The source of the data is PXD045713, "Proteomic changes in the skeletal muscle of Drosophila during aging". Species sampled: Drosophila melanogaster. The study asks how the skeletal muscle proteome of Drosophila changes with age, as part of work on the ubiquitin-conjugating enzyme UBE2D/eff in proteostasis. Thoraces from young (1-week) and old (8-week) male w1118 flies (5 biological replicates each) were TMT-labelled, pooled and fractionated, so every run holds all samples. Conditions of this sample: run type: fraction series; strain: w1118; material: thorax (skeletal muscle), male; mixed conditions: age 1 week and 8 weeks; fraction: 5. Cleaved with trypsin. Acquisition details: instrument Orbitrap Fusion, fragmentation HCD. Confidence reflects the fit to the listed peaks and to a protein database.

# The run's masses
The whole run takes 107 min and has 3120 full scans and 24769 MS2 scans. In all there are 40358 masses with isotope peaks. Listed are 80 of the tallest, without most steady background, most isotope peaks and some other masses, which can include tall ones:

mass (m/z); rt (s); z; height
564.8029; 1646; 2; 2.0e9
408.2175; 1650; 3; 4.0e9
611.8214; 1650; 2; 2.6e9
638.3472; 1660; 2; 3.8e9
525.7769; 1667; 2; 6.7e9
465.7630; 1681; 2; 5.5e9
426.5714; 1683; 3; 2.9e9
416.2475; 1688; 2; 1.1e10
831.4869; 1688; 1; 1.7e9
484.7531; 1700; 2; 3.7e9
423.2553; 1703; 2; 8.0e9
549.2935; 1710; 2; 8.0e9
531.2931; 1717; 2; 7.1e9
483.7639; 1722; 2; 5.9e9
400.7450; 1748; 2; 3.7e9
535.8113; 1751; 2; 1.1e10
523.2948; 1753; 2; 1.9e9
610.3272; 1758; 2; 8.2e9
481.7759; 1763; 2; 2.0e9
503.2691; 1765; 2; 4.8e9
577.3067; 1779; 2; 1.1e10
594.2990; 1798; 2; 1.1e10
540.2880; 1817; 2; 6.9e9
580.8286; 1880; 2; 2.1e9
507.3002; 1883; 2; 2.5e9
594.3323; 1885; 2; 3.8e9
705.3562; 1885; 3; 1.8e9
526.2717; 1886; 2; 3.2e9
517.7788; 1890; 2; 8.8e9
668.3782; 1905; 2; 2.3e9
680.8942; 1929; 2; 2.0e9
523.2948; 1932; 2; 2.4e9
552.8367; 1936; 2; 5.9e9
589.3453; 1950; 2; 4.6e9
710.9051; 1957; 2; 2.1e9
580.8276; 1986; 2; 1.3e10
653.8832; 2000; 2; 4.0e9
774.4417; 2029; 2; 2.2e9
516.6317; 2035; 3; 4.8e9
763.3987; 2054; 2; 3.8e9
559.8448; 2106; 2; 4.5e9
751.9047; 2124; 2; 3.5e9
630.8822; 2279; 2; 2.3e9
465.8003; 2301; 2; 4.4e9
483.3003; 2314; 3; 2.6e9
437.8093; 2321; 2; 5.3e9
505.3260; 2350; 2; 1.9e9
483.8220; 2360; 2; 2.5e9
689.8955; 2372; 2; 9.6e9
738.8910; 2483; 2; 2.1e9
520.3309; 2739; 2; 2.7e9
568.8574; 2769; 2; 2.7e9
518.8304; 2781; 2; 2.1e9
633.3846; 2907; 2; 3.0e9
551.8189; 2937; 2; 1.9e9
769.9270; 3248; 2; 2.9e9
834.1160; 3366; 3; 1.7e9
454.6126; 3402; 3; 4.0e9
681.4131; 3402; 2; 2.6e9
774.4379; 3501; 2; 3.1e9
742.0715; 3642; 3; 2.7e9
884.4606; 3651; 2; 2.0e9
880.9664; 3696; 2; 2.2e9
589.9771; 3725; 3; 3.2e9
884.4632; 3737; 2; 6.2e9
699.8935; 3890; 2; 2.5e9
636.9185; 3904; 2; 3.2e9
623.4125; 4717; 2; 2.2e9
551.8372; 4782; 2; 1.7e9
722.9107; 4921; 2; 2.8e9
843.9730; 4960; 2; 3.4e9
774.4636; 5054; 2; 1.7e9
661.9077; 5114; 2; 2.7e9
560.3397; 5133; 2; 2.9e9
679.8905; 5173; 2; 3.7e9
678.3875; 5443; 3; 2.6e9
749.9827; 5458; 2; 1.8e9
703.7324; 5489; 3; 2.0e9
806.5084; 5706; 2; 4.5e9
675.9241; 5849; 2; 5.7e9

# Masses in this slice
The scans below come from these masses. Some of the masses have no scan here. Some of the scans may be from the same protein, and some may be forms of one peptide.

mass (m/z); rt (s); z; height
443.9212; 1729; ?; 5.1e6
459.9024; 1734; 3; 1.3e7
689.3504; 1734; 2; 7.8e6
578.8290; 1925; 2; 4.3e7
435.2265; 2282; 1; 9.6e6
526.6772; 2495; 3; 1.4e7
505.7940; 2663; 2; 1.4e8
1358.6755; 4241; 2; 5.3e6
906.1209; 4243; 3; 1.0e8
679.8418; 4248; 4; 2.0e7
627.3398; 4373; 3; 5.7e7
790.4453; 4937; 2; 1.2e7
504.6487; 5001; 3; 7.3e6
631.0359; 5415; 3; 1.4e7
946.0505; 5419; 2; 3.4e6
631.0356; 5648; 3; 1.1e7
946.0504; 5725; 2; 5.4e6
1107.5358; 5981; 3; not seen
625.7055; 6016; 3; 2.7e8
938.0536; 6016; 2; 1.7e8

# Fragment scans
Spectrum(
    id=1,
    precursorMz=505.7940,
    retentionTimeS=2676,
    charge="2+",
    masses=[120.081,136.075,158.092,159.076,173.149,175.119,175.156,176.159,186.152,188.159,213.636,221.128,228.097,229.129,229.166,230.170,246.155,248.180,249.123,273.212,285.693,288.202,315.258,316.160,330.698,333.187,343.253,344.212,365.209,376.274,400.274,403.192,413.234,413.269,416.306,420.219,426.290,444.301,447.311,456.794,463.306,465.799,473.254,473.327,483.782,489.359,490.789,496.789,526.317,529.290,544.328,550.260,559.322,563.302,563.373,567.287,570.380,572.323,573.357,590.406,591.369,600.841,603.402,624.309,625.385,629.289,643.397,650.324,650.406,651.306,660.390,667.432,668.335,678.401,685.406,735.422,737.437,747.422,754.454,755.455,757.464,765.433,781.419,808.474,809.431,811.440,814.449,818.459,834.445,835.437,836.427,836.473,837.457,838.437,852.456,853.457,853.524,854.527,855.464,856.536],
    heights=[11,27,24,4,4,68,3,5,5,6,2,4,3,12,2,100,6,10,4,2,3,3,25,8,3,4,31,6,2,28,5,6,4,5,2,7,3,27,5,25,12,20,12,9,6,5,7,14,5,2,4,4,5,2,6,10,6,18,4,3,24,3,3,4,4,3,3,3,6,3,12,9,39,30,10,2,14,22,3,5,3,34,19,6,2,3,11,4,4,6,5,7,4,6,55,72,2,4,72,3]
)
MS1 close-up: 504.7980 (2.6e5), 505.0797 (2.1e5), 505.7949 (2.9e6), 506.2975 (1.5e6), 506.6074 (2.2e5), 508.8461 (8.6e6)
Assignments: 120.081 [imm(F)] | 158.092 [y1-NH3] | 175.119 [y1] | 229.129 [y2-NH3] | 230.170 [intact tag] | 246.155 [y2] | 315.258 [a1] | 316.160 [y3-NH3] | 333.187 [y3] | 343.253 [b1] | 403.192 [y4-NH3] | 416.306 [a2] | 420.219 [y4] | 426.290 [b2-H2O] | 444.301 [b2] | 496.789 [precursor-H2O^2] | 550.260 [y5-NH3] | 563.373 [a3] | 567.287 [y5] | 573.357 [b3-H2O] | 591.369 [b3] | 650.324 [y6-H2O] | 650.406 [a4] | 651.306 [y6-NH3] | 660.390 [b4-H2O] | 668.335 [y6] | 678.401 [b4] | 737.437 [a5] | 747.422 [b5-H2O] | 765.433 [b5] | 808.474 [a6] | 818.459 [b6-H2O] | 836.473 [b6]
Peptide call: (tmt)-LTFSSAR (confident)

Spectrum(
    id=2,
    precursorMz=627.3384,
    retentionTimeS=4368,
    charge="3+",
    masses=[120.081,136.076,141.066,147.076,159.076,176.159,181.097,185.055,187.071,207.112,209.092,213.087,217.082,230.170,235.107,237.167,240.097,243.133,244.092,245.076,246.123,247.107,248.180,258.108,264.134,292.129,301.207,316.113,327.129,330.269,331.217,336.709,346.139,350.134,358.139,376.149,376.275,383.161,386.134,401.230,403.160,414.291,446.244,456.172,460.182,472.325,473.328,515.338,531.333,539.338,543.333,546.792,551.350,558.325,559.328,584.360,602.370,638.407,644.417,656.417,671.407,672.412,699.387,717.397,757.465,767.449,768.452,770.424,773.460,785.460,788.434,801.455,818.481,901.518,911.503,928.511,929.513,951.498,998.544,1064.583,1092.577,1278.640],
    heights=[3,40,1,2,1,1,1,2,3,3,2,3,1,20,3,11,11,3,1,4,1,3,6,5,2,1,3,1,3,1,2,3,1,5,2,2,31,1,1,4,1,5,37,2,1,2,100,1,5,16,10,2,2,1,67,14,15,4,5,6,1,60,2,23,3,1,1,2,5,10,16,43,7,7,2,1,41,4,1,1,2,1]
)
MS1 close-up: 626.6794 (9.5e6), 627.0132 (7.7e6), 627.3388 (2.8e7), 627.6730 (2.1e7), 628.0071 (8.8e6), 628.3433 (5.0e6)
Assignments: 136.076 [imm(Y)] | 159.076 [int(AD-CO)] | 187.071 [int(AD)] | 207.112 [int(YA-CO)] | 217.082 [int(DE-CO)] | 230.170 [intact tag] | 235.107 [int(YA)] | 237.167 [y2^2] | 240.097 [int(EQ-H2O)] | 243.133 [int(IE)] | 245.076 [int(DE)] | 258.108 [int(EQ)] | 264.134 [int(QY-CO)] | 292.129 [int(QY)] | 316.113 [int(ADE)] | 331.217 [b1] | 350.134 [int(YAD)] | 376.275 [y1] | 446.244 [b2] | 473.328 [y2] | 531.333 [a3] | 559.328 [b3] | 584.360 [y3-H2O] | 602.370 [y3] | 644.417 [a4] | 672.412 [b4] | 699.387 [y4-H2O] | 717.397 [y4] | 770.424 [y5-H2O] | 773.460 [a5] | 788.434 [y5] | 801.455 [b5] | 901.518 [a6] | 911.503 [b6-H2O] | 929.513 [b6] | 951.498 [y6] | 1064.583 [a7] | 1092.577 [b7] | 1278.640 [b9]
Peptide call: (tmt)-TDIIEQYADEPK(tmt) (confident)

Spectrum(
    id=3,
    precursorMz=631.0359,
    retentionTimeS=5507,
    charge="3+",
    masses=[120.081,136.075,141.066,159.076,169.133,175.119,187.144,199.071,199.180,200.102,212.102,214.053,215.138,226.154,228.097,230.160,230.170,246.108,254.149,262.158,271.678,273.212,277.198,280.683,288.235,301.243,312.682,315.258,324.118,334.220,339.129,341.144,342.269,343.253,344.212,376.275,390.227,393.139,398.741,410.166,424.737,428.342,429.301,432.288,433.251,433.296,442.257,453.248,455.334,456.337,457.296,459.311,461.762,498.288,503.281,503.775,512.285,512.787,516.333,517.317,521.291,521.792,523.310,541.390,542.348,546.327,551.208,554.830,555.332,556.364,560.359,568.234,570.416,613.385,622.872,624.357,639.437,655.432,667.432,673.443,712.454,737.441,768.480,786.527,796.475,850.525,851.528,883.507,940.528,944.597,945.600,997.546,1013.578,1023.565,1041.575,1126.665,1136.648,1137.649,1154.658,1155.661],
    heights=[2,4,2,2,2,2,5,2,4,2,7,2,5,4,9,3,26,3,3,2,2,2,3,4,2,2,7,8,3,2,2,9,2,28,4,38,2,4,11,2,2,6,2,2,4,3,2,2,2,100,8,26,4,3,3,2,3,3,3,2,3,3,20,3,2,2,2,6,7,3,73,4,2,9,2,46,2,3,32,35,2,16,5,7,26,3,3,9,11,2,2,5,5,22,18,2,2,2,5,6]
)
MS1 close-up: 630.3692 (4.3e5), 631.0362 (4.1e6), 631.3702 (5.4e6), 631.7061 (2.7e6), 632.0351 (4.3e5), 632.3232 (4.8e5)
Assignments: 141.066 [int(GT-H2O)] | 159.076 [int(GT)] | 187.144 [int(TL-CO)] | 212.102 [int(PN)] | 215.138 [int(TL)] | 228.097 [int(SGT-H2O)] | 230.160 [y2-CH4SO^2] | 230.170 [intact tag] | 246.108 [int(SGT)] | 262.158 [y2^2] | 280.683 [y3-CH4SO^2] | 312.682 [y3^2] | 315.258 [a1] | 341.144 [int(PNE)] | 343.253 [b1] | 376.275 [y1] | 428.342 [a2] | 456.337 [b2] | 459.311 [y2-CH4SO] | 523.310 [y2] | 560.359 [y3-CH4SO] | 624.357 [y3] | 639.437 [a4] | 667.432 [b4] | 673.443 [y4-CH4SO] | 737.441 [y4] | 768.480 [a5] | 786.527 [y5-CH4SO] | 796.475 [b5] | 850.525 [y5] | 851.528 [y5 13C] | 883.507 [b6] | 940.528 [b7] | 944.597 [y7-CH4SO] | 945.600 [y7-CH4SO 13C] | 1013.578 [a8] | 1023.565 [b8-H2O] | 1041.575 [b8] | 1126.665 [a9] | 1136.648 [b9-H2O] | 1137.649 [b9-H2O 13C] | 1154.658 [b9] | 1155.661 [b9 13C]
Peptide call: (tmt)-IIPNESGTLITM(ox)K(tmt) (confident)

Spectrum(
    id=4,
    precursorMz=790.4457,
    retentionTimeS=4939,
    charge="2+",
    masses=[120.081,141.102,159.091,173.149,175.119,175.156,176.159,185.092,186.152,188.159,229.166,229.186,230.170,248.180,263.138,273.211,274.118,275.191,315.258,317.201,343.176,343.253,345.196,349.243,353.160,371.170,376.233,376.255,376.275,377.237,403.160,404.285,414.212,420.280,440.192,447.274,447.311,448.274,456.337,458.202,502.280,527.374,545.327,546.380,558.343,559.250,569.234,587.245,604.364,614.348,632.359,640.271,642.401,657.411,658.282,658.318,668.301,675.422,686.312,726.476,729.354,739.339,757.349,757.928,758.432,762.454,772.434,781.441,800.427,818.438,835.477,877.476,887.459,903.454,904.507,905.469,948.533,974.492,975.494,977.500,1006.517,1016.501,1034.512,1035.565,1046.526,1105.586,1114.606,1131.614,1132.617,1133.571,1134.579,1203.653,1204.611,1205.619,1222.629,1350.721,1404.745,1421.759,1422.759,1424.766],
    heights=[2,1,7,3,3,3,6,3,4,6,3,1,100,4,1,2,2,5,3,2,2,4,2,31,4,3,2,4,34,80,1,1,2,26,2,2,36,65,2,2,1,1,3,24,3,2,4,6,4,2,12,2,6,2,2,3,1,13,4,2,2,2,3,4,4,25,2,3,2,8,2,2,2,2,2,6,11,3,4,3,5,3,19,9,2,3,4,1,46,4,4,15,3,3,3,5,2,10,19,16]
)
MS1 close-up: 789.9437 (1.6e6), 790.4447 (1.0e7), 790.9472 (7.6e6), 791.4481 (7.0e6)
Assignments: 120.081 [imm(F)] | 159.091 [imm(W)] | 185.092 [int(PS)] | 230.170 [intact tag] | 274.118 [int(SW)] | 349.243 [a1] | 353.160 [int(PSW-H2O)] | 371.170 [int(PSW)] | 376.275 [y1] | 377.237 [b1] | 403.160 [int(WSE)] | 420.280 [a2] | 447.311 [y2] | 448.274 [b2] | 458.202 [int(PSWS)] | 545.327 [b3] | 546.380 [y3] | 587.245 [int(PSWSE)] | 604.364 [a4] | 614.348 [b4-H2O] | 632.359 [b4] | 657.411 [y4-H2O] | 675.422 [y4] | 686.312 [int(PSWSEV)] | 762.454 [y5] | 781.441 [precursor-H2O^2] | 800.427 [b5-H2O] | 818.438 [b5] | 877.476 [a6] | 887.459 [b6-H2O] | 905.469 [b6] | 948.533 [y6] | 1006.517 [a7] | 1016.501 [b7-H2O] | 1034.512 [b7] | 1035.565 [y7] | 1105.586 [a8] | 1114.606 [y8-H2O] | 1132.617 [y8] | 1133.571 [b8] | 1134.579 [b8 13C] | 1203.653 [y9] | 1204.611 [b9] | 1205.619 [b9 13C]
Peptide call: (tmt)-FAPSWSEVAK(tmt) (confident)

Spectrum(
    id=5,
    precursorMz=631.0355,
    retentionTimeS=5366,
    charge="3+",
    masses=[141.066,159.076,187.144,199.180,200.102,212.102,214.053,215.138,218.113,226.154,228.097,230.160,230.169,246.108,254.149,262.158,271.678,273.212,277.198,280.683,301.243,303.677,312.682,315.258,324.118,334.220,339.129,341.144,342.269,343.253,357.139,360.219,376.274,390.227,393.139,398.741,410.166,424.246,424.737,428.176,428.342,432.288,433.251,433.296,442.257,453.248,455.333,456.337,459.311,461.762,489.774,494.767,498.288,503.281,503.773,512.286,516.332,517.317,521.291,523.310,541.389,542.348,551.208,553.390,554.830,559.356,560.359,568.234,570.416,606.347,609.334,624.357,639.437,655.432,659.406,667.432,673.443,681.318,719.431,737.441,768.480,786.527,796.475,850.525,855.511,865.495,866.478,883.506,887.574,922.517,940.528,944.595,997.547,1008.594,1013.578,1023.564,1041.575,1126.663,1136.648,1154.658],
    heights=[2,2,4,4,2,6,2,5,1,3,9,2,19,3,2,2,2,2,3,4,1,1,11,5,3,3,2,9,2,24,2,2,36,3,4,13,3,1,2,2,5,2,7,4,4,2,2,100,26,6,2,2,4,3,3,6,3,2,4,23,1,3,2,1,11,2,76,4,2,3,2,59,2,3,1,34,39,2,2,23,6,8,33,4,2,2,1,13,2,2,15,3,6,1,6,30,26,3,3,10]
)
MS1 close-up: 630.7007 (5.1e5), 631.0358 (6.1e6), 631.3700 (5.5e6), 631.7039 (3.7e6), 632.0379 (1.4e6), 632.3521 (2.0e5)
Same precursor as scan 3, but 2 min earlier. Shared peaks include that scan's b9, y1, y2, y2^2, y3, y3^2, y4 and y5.
Assignments: 141.066 [int(GT-H2O)] | 159.076 [int(GT)] | 187.144 [int(TL-CO)] | 212.102 [int(PN)] | 215.138 [int(TL)] | 228.097 [int(SGT-H2O)] | 230.160 [y2-CH4SO^2] | 230.169 [intact tag] | 246.108 [int(SGT)] | 262.158 [y2^2] | 280.683 [y3-CH4SO^2] | 303.677 [y3-H2O^2] | 312.682 [y3^2] | 315.258 [a1] | 341.144 [int(PNE)] | 343.253 [b1] | 360.219 [y4-H2O^2] | 376.274 [y1] | 428.176 [int(PNES)] | 428.342 [a2] | 456.337 [b2] | 459.311 [y2-CH4SO] | 523.310 [y2] | 553.390 [b3] | 560.359 [y3-CH4SO] | 606.347 [y3-H2O] | 624.357 [y3] | 639.437 [a4] | 667.432 [b4] | 673.443 [y4-CH4SO] | 719.431 [y4-H2O] | 737.441 [y4] | 768.480 [a5] | 786.527 [y5-CH4SO] | 796.475 [b5] | 850.525 [y5] | 855.511 [a6] | 865.495 [b6-H2O] | 866.478 [b6-NH3] | 883.506 [b6] | 887.574 [y6-CH4SO] | 922.517 [b7-H2O] | 940.528 [b7] | 944.595 [y7-CH4SO] | 1008.594 [y7] | 1013.578 [a8] | 1023.564 [b8-H2O] | 1041.575 [b8] | 1126.663 [a9] | 1136.648 [b9-H2O] | 1154.658 [b9]
Peptide call: (tmt)-IIPNESGTLITM(ox)K(tmt) (confident)

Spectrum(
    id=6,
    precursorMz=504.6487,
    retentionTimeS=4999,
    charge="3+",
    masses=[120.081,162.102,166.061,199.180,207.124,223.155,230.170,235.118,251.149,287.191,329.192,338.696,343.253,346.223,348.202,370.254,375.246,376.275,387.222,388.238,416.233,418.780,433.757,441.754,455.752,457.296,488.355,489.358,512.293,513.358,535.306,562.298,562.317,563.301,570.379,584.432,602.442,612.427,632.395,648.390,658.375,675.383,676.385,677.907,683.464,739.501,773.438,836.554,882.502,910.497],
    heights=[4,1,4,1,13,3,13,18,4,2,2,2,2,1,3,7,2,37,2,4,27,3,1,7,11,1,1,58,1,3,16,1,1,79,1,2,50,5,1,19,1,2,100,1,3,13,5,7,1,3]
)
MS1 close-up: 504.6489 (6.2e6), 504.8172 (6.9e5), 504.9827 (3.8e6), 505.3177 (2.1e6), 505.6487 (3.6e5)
Assignments: 120.081 [imm(F)] | 207.124 [int(PH-CO)] | 223.155 [int(HL-CO)] | 230.170 [intact tag] | 235.118 [int(PH)] | 251.149 [int(HL)] | 287.191 [b1] | 348.202 [int(LPH)] | 370.254 [y4^2] | 376.275 [y1] | 388.238 [a2] | 416.233 [b2] | 418.780 [y5^2] | 455.752 [b6^2] | 489.358 [y2] | 512.293 [b7^2] | 535.306 [a3] | 563.301 [b3] | 584.432 [y3-H2O] | 602.442 [y3] | 648.390 [a4] | 658.375 [b4-H2O] | 676.385 [b4] | 739.501 [y4] | 773.438 [b5] | 836.554 [y5] | 882.502 [a6] | 910.497 [b6]
Peptide call: (tmt)-GEFLPHLIK(tmt) (confident)

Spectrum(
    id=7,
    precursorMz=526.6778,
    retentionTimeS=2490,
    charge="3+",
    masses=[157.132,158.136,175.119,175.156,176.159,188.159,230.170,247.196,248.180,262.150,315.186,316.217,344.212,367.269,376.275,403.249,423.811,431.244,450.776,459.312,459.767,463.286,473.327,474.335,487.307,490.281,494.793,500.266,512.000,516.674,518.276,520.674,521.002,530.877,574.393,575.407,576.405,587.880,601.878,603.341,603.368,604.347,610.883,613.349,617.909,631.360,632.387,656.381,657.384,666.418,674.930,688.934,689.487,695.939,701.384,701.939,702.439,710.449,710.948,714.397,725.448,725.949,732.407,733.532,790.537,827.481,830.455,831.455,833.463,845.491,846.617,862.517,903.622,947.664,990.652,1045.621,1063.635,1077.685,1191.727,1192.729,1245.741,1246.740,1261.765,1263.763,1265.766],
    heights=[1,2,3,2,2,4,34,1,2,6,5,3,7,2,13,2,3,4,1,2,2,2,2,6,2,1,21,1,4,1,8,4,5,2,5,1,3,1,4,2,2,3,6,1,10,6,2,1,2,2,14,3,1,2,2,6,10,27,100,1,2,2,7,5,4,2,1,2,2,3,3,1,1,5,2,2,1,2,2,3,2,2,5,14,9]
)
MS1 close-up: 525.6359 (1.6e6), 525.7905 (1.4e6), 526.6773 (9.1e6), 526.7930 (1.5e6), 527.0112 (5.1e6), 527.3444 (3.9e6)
Assignments: 230.170 [intact tag] | 316.217 [a1] | 344.212 [b1] | 367.269 [y2^2] | 376.275 [y1] | 403.249 [a2] | 423.811 [y3^2] | 431.244 [b2] | 474.335 [y4^2] | 490.281 [a3] | 500.266 [b3-H2O] | 518.276 [b3] | 520.674 [precursor-H2O^3] | 521.002 [precursor-NH3^3] | 530.877 [y5^2] | 574.393 [y6^2] | 601.878 [b7^2] | 603.368 [a4] | 613.349 [b4-H2O] | 617.909 [y7^2] | 631.360 [b4] | 714.397 [b5-H2O] | 732.407 [b5] | 733.532 [y2] | 827.481 [b6-H2O] | 845.491 [b6] | 846.617 [y3] | 947.664 [y4]
Peptide call: (tmt)-NSSITIK(tmt)K(tmt) (confident)

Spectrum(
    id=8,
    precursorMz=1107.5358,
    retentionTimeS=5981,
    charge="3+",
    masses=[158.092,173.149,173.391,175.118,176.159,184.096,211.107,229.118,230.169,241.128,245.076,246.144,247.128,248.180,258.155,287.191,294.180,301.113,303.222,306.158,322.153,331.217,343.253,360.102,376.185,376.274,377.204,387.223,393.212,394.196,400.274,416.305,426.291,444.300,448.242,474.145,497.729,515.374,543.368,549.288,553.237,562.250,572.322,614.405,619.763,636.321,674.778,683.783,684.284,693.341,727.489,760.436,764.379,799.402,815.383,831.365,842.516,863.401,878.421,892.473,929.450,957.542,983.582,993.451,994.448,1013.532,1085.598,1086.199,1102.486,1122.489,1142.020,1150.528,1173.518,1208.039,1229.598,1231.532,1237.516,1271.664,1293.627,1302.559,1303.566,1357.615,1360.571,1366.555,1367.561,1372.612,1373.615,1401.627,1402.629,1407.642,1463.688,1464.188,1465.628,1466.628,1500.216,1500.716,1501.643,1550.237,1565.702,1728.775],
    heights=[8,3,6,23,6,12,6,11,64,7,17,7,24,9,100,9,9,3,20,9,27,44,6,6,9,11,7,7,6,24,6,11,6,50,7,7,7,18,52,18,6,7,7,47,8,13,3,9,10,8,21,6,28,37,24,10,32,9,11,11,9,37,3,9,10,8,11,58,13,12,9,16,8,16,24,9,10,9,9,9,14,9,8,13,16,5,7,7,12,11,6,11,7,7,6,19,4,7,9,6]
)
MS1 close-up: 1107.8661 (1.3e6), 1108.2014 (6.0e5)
Assignments: 158.092 [y1-NH3] | 175.118 [y1] | 230.169 [intact tag] | 258.155 [y2-CH4SO] | 301.113 [int(DQG)] | 303.222 [a1] | 322.153 [y2] | 331.217 [b1] | 416.305 [a2] | 426.291 [b2-H2O] | 444.300 [b2] | 515.374 [a3] | 543.368 [b3] | 614.405 [b4] | 727.489 [b5] | 799.402 [y7-CH4SO] | 842.516 [b6] | 863.401 [y7] | 892.473 [b14^2] | 957.542 [b7] | 1013.532 [b16^2] | 1085.598 [b8] | 1086.199 [precursor-CH4SO^3] | 1102.486 [y10-CH4SO] | 1173.518 [y20-H2O^2] | 1229.598 [b20^2] | 1231.532 [y21-NH3^2] | 1271.664 [b10] | 1293.627 [b21^2] | 1360.571 [y12-CH4SO] | 1500.216 [b25^2] | 1500.716 [b25^2 13C]
Peptide call: (tmt)-TLVALDDQGEQLDRIEEGMDQINADM(ox)R (confident)

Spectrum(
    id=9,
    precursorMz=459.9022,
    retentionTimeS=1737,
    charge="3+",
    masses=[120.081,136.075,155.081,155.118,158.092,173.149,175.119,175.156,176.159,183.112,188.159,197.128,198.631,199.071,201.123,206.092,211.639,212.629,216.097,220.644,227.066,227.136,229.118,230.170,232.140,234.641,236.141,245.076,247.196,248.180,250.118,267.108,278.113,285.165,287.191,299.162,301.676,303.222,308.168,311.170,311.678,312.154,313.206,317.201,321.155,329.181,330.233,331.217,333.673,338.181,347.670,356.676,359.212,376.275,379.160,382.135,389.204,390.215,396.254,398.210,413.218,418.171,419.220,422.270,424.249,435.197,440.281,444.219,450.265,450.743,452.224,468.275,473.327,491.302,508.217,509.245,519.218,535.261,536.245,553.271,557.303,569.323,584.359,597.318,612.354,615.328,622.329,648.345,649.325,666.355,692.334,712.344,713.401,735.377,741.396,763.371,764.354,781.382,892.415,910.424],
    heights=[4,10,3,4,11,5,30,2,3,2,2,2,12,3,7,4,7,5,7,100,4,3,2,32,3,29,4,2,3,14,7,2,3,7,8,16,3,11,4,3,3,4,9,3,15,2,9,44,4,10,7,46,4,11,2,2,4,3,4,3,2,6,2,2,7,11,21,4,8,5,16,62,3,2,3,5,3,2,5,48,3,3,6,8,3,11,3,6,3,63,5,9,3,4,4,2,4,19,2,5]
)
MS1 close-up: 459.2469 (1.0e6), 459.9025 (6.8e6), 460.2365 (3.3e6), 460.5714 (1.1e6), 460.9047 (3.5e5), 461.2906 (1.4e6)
Assignments: 136.075 [imm(Y)] | 158.092 [y1-NH3] | 175.119 [y1] | 201.123 [int(DL-CO)] | 216.097 [int(TN)] | 227.066 [int(ED-H2O)] | 229.118 [int(DL)] | 230.170 [intact tag] | 234.641 [b2^2] | 245.076 [int(ED)] | 250.118 [int(NY-CO)] | 267.108 [int(HE)] | 278.113 [int(NY)] | 299.162 [b3^2] | 303.222 [a1] | 311.170 [int(LTN-H2O)] | 321.155 [y2-NH3] | 329.181 [int(LTN)] | 331.217 [b1] | 338.181 [y2] | 347.670 [b4-H2O^2] | 356.676 [b4^2] | 379.160 [int(TNY)] | 382.135 [int(HED)] | 413.218 [b5^2] | 435.197 [y3-NH3] | 440.281 [a2] | 450.265 [b2-H2O] | 452.224 [y3] | 468.275 [b2] | 535.261 [y4-H2O] | 536.245 [y4-NH3] | 553.271 [y4] | 569.323 [a3] | 597.318 [b3] | 648.345 [y5-H2O] | 649.325 [y5-NH3] | 666.355 [y5] | 712.344 [b4] | 763.371 [y6-H2O] | 764.354 [y6-NH3] | 781.382 [y6] | 892.415 [y7-H2O] | 910.424 [y7]
Peptide call: (tmt)-THEDLTNYR (confident)

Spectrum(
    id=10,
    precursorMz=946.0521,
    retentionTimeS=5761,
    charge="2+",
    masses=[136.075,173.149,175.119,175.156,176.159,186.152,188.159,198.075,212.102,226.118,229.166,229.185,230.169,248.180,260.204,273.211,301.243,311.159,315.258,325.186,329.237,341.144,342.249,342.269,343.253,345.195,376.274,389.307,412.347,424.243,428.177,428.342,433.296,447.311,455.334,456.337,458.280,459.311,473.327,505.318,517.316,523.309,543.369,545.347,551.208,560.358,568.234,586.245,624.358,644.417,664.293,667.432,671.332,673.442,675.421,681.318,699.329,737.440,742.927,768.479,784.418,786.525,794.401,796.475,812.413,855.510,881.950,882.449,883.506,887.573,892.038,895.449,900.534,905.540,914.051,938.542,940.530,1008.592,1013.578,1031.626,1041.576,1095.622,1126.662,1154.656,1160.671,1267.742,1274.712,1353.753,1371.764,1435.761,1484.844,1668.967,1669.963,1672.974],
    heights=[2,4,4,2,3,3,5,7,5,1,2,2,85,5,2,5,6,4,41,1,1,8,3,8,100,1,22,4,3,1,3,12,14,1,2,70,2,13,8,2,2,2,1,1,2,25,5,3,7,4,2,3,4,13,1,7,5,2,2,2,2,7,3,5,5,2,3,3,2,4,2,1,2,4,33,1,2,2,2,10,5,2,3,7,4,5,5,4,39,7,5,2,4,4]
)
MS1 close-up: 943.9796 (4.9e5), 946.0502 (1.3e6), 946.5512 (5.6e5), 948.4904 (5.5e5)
The same neutral mass as scan 3, in a different charge state, but 4 min later. The peaks in common include scan 3's b6, b7, b8, b9, y1, y2, y3 and y4.
Assignments: 230.169 [intact tag] | 315.258 [a1] | 325.186 [int(IPN)] | 341.144 [int(PNE)] | 343.253 [b1] | 376.274 [y1] | 428.177 [int(PNES)] | 428.342 [a2] | 456.337 [b2] | 459.311 [y2-CH4SO] | 523.309 [y2] | 560.358 [y3-CH4SO] | 586.245 [int(PNESGT)] | 624.358 [y3] | 667.432 [b4] | 673.442 [y4-CH4SO] | 737.440 [y4] | 768.479 [a5] | 786.525 [y5-CH4SO] | 796.475 [b5] | 855.510 [a6] | 883.506 [b6] | 887.573 [y6-CH4SO] | 914.051 [precursor-CH4SO^2] | 940.530 [b7] | 1008.592 [y7] | 1013.578 [a8] | 1031.626 [y8-CH4SO] | 1041.576 [b8] | 1095.622 [y8] | 1126.662 [a9] | 1154.656 [b9] | 1160.671 [y9-CH4SO] | 1267.742 [b10] | 1274.712 [y10-CH4SO] | 1371.764 [y11-CH4SO] | 1435.761 [y11] | 1484.844 [y12-CH4SO]
Peptide call: (tmt)-IIPNESGTLITM(ox)K(tmt) (confident)

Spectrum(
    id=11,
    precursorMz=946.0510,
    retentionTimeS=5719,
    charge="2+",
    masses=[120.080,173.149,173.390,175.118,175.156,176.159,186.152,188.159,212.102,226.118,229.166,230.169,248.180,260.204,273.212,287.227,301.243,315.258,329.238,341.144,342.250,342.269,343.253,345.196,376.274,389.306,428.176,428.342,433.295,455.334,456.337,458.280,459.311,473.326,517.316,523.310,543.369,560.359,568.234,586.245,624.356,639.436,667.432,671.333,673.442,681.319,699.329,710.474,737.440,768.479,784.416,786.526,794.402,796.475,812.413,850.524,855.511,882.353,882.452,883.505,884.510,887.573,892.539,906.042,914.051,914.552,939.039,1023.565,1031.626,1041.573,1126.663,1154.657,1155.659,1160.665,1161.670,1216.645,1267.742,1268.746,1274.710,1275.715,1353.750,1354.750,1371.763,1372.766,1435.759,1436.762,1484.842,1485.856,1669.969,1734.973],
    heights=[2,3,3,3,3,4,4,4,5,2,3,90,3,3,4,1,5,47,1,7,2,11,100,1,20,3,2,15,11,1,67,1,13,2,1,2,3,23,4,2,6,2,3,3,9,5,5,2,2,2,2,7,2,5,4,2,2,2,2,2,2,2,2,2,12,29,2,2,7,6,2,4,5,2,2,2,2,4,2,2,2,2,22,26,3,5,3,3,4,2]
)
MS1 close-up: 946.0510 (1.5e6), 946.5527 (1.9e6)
The same neutral mass as scan 3, at another charge, but 4 min later. Recurring here: that scan's b6, b8, b9, y1, y2, y3, y4 and y5.
Assignments: 230.169 [intact tag] | 315.258 [a1] | 341.144 [int(PNE)] | 343.253 [b1] | 376.274 [y1] | 428.176 [int(PNES)] | 428.342 [a2] | 456.337 [b2] | 459.311 [y2-CH4SO] | 523.310 [y2] | 560.359 [y3-CH4SO] | 586.245 [int(PNESGT)] | 624.356 [y3] | 639.436 [a4] | 667.432 [b4] | 673.442 [y4-CH4SO] | 737.440 [y4] | 768.479 [a5] | 786.526 [y5-CH4SO] | 796.475 [b5] | 850.524 [y5] | 855.511 [a6] | 883.505 [b6] | 887.573 [y6-CH4SO] | 914.051 [precursor-CH4SO^2] | 1023.565 [b8-H2O] | 1031.626 [y8-CH4SO] | 1041.573 [b8] | 1126.663 [a9] | 1154.657 [b9] | 1160.665 [y9-CH4SO] | 1161.670 [y9-CH4SO 13C] | 1267.742 [b10] | 1274.710 [y10-CH4SO] | 1275.715 [y10-CH4SO 13C] | 1371.763 [y11-CH4SO] | 1372.766 [y11-CH4SO 13C] | 1435.759 [y11] | 1484.842 [y12-CH4SO] | 1485.856 [y12-CH4SO 13C]
Peptide call: (tmt)-IIPNESGTLITM(ox)K(tmt) (confident)

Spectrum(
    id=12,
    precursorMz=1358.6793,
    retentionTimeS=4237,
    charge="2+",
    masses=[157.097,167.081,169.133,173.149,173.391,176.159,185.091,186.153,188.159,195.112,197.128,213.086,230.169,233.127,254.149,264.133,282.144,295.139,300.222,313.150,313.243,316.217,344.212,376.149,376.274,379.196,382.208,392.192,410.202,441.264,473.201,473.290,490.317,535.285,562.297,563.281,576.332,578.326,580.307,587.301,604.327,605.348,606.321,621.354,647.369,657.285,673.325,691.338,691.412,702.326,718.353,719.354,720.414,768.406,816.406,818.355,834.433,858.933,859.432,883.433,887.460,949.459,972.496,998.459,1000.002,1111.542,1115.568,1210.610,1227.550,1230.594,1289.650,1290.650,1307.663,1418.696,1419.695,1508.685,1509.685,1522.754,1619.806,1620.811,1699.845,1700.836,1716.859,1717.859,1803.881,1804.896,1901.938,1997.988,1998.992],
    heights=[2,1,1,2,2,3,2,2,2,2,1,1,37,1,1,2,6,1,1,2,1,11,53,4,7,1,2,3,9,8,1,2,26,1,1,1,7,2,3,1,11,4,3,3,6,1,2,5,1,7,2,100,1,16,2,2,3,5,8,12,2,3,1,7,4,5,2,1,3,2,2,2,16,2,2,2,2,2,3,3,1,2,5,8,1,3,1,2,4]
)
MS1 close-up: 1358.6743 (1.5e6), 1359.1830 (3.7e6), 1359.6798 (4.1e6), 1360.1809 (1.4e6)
Assignments: 157.097 [int(PS-CO)] | 167.081 [int(PS-H2O)] | 169.133 [int(PV-CO)] | 185.091 [int(PS)] | 195.112 [int(PP)] | 197.128 [int(PV)] | 213.086 [int(DP)] | 230.169 [intact tag] | 264.133 [int(PPS-H2O)] | 282.144 [int(PPS)] | 295.139 [int(PSQ-H2O)] | 313.150 [int(PSQ)] | 316.217 [a1] | 344.212 [b1] | 376.149 [int(PYD)] | 376.274 [y1] | 379.196 [int(PPSP)] | 410.202 [int(PPSQ)] | 441.264 [b2] | 473.201 [int(PYDP)] | 473.290 [y2-NH3] | 490.317 [y2] | 563.281 [int(PPSPPS)] | 576.332 [a3] | 587.301 [b3-NH3] | 604.327 [b3] | 605.348 [y3] | 606.321 [int(PPSQPV)] | 657.285 [int(PYDPPS)] | 702.326 [b4-NH3] | 719.354 [b4] | 768.406 [y4] | 816.406 [b5] | 858.933 [y13^2] | 859.432 [y13^2 13C] | 883.433 [y5] | 998.459 [y6] | 1111.542 [y7] | 1210.610 [y8] | 1289.650 [y9-H2O] | 1290.650 [y9-H2O 13C] | 1307.663 [y9] | 1418.696 [y10-NH3] | 1419.695 [y10-NH3 13C] | 1522.754 [y11] | 1619.806 [y12] | 1620.811 [y12 13C] | 1699.845 [y13-NH3] | 1700.836 [y13-NH3 13C] | 1716.859 [y13] | 1717.859 [y13 13C] | 1803.881 [y14] | 1804.896 [y14 13C] | 1997.988 [y16]
Peptide call: (tmt)-NPYDPPSPPSQPVIDDYDNK(tmt) (confident)

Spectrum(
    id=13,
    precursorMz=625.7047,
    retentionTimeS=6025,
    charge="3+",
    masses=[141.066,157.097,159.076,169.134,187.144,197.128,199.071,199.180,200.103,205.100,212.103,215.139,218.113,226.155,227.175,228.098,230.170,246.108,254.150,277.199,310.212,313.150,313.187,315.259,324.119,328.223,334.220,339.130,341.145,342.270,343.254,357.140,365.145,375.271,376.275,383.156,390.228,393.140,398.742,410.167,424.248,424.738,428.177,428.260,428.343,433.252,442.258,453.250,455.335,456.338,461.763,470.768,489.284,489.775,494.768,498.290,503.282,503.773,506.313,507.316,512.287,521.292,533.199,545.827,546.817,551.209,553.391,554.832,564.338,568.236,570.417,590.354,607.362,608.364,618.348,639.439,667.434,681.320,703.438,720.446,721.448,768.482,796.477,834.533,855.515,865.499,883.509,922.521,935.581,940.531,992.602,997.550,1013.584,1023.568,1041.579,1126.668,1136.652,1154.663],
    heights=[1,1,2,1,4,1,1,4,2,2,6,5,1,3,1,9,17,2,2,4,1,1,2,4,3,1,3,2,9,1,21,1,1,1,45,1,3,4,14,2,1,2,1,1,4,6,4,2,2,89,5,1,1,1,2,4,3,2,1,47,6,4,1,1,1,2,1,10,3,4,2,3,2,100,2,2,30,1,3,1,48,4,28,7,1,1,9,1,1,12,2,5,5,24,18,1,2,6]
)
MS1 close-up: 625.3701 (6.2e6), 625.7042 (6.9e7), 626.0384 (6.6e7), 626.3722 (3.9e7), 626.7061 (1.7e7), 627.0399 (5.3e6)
Against scan 5, the neutral mass is about 15.99 Da lighter. Recurring here: that scan's b3, b4, b5, b6, b7, b8, b9 and y1. Shifted by that mass: that scan's y2 to 507.316, y3 to 608.364, y4 to 721.448, y5 to 834.533, y7 to 992.602.
Assignments: 141.066 [int(GT-H2O)] | 159.076 [int(GT)] | 187.144 [int(TL-CO)] | 197.128 [int(TL-H2O)] | 199.180 [int(LI-CO)] | 212.103 [int(PN)] | 215.139 [int(TL)] | 227.175 [int(LI)] | 228.098 [int(SGT-H2O)] | 230.170 [intact tag] | 246.108 [int(SGT)] | 310.212 [int(TLI-H2O)] | 315.259 [a1] | 328.223 [int(TLI)] | 341.145 [int(PNE)] | 343.254 [b1] | 376.275 [y1] | 428.177 [int(PNES)] | 428.343 [a2] | 456.338 [b2] | 507.316 [y2] | 553.391 [b3] | 590.354 [y3-H2O] | 608.364 [y3] | 639.439 [a4] | 667.434 [b4] | 703.438 [y4-H2O] | 721.448 [y4] | 768.482 [a5] | 796.477 [b5] | 834.533 [y5] | 855.515 [a6] | 865.499 [b6-H2O] | 883.509 [b6] | 922.521 [b7-H2O] | 935.581 [y6] | 940.531 [b7] | 992.602 [y7] | 1013.584 [a8] | 1023.568 [b8-H2O] | 1041.579 [b8] | 1126.668 [a9] | 1136.652 [b9-H2O] | 1154.663 [b9]
Peptide call: (tmt)-IIPNESGTLITMK(tmt) (confident)

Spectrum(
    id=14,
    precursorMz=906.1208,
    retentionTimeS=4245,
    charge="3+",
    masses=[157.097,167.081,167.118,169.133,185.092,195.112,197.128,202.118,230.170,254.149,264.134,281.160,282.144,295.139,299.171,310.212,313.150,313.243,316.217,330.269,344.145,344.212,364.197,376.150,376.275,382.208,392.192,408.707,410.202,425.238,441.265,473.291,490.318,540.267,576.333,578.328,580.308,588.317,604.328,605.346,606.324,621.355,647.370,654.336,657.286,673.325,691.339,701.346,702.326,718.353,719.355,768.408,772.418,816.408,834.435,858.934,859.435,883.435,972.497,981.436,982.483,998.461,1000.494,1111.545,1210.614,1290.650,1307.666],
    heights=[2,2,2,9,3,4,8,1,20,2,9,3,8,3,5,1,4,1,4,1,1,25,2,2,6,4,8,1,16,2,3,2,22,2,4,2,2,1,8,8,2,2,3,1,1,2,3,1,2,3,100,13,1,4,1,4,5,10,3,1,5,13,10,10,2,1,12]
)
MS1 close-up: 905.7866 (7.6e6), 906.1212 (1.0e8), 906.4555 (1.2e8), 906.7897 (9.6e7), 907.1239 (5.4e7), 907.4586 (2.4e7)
The same neutral mass as scan 12, at another charge and at about the same time. Recurring here: scan 12's y3, y4, y5, y6, y7, y8, y9 and y13^2.
Assignments: 157.097 [int(PS-CO)] | 167.081 [int(PS-H2O)] | 167.118 [int(PP-CO)] | 169.133 [int(PV-CO)] | 185.092 [int(PS)] | 195.112 [int(PP)] | 197.128 [int(PV)] | 230.170 [intact tag] | 264.134 [int(PPS-H2O)] | 282.144 [int(PPS)] | 295.139 [int(PSQ-H2O)] | 310.212 [int(PVI)] | 313.150 [int(PSQ)] | 316.217 [a1] | 344.145 [int(IDD)] | 344.212 [b1] | 376.150 [int(PYD)] | 376.275 [y1] | 410.202 [int(PPSQ)] | 425.238 [int(PVID)] | 441.265 [b2] | 473.291 [y2-NH3] | 490.318 [y2] | 540.267 [int(PVIDD)] | 576.333 [a3] | 588.317 [y3-NH3] | 604.328 [b3] | 605.346 [y3] | 606.324 [int(PPSQPV)] | 654.336 [y9^2] | 657.286 [int(PYDPPS)] | 701.346 [b4-H2O] | 702.326 [b4-NH3] | 719.355 [b4] | 768.408 [y4] | 816.408 [b5] | 858.934 [y13^2] | 859.435 [y13^2 13C] | 883.435 [y5] | 972.497 [a7] | 981.436 [y6-NH3] | 982.483 [b7-H2O] | 998.461 [y6] | 1000.494 [b7] | 1111.545 [y7] | 1210.614 [y8] | 1290.650 [y9-NH3] | 1307.666 [y9]
Peptide call: (tmt)-NPYDPPSPPSQPVIDDYDNK(tmt) (confident)

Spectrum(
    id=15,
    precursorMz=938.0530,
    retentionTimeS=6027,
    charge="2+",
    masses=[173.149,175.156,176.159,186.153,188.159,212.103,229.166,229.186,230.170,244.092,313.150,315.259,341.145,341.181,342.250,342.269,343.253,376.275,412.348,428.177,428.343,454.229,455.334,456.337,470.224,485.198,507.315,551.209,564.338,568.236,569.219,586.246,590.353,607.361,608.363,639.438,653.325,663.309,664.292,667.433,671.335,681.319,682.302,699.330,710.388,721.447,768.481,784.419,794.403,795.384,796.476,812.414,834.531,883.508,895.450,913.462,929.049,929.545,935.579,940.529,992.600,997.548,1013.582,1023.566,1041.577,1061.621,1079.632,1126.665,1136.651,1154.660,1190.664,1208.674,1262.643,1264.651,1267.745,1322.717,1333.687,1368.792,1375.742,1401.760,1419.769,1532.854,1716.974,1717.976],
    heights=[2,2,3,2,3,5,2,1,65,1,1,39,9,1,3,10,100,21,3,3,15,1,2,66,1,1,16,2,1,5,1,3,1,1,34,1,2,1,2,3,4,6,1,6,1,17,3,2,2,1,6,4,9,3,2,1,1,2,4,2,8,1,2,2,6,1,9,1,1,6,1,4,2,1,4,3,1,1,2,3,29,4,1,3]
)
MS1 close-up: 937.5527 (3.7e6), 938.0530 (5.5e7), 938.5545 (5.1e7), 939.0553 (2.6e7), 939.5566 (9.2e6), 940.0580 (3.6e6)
The same neutral mass as scan 13, in a different charge state and at about the same time. Recurring here: scan 13's b9, y1, y2, y3, y4, y5, y6 and y7.
Assignments: 212.103 [int(PN)] | 230.170 [intact tag] | 244.092 [int(NE)] | 315.259 [a1] | 341.145 [int(PNE)] | 343.253 [b1] | 376.275 [y1] | 428.177 [int(PNES)] | 428.343 [a2] | 454.229 [int(IPNE)] | 456.337 [b2] | 485.198 [int(PNESG)] | 507.315 [y2] | 586.246 [int(PNESGT)] | 590.353 [y3-H2O] | 608.363 [y3] | 639.438 [a4] | 667.433 [b4] | 710.388 [y11^2] | 721.447 [y4] | 768.481 [a5] | 796.476 [b5] | 834.531 [y5] | 883.508 [b6] | 929.049 [precursor-H2O^2] | 929.545 [precursor-NH3^2] | 935.579 [y6] | 940.529 [b7] | 992.600 [y7] | 1013.582 [a8] | 1023.566 [b8-H2O] | 1041.577 [b8] | 1061.621 [y8-H2O] | 1079.632 [y8] | 1126.665 [a9] | 1136.651 [b9-H2O] | 1154.660 [b9] | 1190.664 [y9-H2O] | 1208.674 [y9] | 1267.745 [b10] | 1322.717 [y10] | 1368.792 [b11] | 1401.760 [y11-H2O] | 1419.769 [y11] | 1532.854 [y12]
Peptide call: (tmt)-IIPNESGTLITMK(tmt) (confident)

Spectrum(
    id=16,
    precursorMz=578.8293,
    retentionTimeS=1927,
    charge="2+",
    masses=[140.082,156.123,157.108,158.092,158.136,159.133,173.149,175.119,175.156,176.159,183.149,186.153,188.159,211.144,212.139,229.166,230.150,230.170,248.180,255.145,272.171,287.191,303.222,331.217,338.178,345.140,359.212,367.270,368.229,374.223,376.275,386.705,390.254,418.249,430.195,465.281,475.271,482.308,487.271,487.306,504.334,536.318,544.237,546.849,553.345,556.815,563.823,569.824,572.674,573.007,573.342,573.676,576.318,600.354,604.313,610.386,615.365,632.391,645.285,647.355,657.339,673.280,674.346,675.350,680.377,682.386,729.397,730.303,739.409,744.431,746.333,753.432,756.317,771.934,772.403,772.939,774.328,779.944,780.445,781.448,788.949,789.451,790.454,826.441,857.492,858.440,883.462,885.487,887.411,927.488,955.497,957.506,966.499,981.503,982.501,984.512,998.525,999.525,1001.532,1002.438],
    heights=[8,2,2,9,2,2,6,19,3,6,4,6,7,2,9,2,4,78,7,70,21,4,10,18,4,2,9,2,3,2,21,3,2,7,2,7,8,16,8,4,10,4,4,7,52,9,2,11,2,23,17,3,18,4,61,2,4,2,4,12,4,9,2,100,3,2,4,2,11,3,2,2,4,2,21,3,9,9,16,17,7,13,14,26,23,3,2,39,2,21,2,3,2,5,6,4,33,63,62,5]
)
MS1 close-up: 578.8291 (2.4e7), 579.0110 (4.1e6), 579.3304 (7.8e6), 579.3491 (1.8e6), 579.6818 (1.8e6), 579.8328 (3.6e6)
Assignments: 157.108 [y1-H2O] | 158.092 [y1-NH3] | 175.119 [y1] | 183.149 [int(PL-CO)] | 211.144 [int(PL)] | 230.170 [intact tag] | 255.145 [y2-NH3] | 272.171 [y2] | 303.222 [a1] | 331.217 [b1] | 345.140 [int(SGEA)] | 368.229 [y3-NH3] | 390.254 [a2] | 418.249 [b2] | 465.281 [y4-NH3] | 475.271 [b3] | 482.308 [y4] | 536.318 [y5-NH3] | 553.345 [y5] | 569.824 [precursor-H2O^2] | 576.318 [a4] | 604.313 [b4] | 647.355 [a5] | 657.339 [b5-H2O] | 675.350 [b5] | 682.386 [y6] | 739.409 [y7] | 772.403 [b6] | 826.441 [y8] | 857.492 [a7] | 885.487 [b7]
Peptide call: (tmt)-TSGEAPLPR (confident)

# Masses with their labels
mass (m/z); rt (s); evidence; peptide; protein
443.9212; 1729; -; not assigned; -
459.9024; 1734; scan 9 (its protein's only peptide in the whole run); (tmt)-THEDLTNYR; Obp99b (rests on one peptide)
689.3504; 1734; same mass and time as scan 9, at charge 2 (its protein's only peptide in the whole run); (tmt)-THEDLTNYR; Obp99b (rests on one peptide)
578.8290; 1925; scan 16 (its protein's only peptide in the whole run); (tmt)-TSGEAPLPR; Hcf (rests on one peptide)
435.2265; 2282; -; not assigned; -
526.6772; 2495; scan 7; (tmt)-NSSITIK(tmt)K(tmt); Bent, isoform F (D1YSG0)
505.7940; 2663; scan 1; (tmt)-LTFSSAR; Bent, isoform F (D1YSG0)
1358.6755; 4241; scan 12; (tmt)-NPYDPPSPPSQPVIDDYDNK(tmt); Bent, isoform F (D1YSG0)
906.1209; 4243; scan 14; (tmt)-NPYDPPSPPSQPVIDDYDNK(tmt); Bent, isoform F (D1YSG0)
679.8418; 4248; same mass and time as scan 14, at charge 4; (tmt)-NPYDPPSPPSQPVIDDYDNK(tmt); Bent, isoform F (D1YSG0)
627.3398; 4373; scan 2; (tmt)-TDIIEQYADEPK(tmt); Bent, isoform F (D1YSG0)
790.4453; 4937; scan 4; (tmt)-FAPSWSEVAK(tmt); Bent, isoform F (D1YSG0)
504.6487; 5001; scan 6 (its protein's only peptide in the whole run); (tmt)-GEFLPHLIK(tmt); eIF2B-gamma-RA (rests on one peptide)
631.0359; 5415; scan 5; (tmt)-IIPNESGTLITM(ox)K(tmt); Bent, isoform F (D1YSG0)
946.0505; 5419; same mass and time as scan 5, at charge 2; (tmt)-IIPNESGTLITM(ox)K(tmt); Bent, isoform F (D1YSG0)
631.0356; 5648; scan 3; (tmt)-IIPNESGTLITM(ox)K(tmt); Bent, isoform F (D1YSG0)
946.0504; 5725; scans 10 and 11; (tmt)-IIPNESGTLITM(ox)K(tmt); Bent, isoform F (D1YSG0)
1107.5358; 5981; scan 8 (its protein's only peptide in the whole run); (tmt)-TLVALDDQGEQLDRIEEGMDQINADM(ox)R; Snap25 (rests on one peptide)
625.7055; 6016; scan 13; (tmt)-IIPNESGTLITMK(tmt); Bent, isoform F (D1YSG0)
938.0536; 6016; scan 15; (tmt)-IIPNESGTLITMK(tmt); Bent, isoform F (D1YSG0)

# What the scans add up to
- Scans 1, 2, 3, 4, 5, 7, 10, 11, 12, 13, 14 and 15: 6 peptides of Bent, isoform F (bt, D1YSG0). These scans cover residues 446-458, 804-810, 1192-1203, 2360-2367, 2496-2515 and 2543-2552 of its 8933 residues.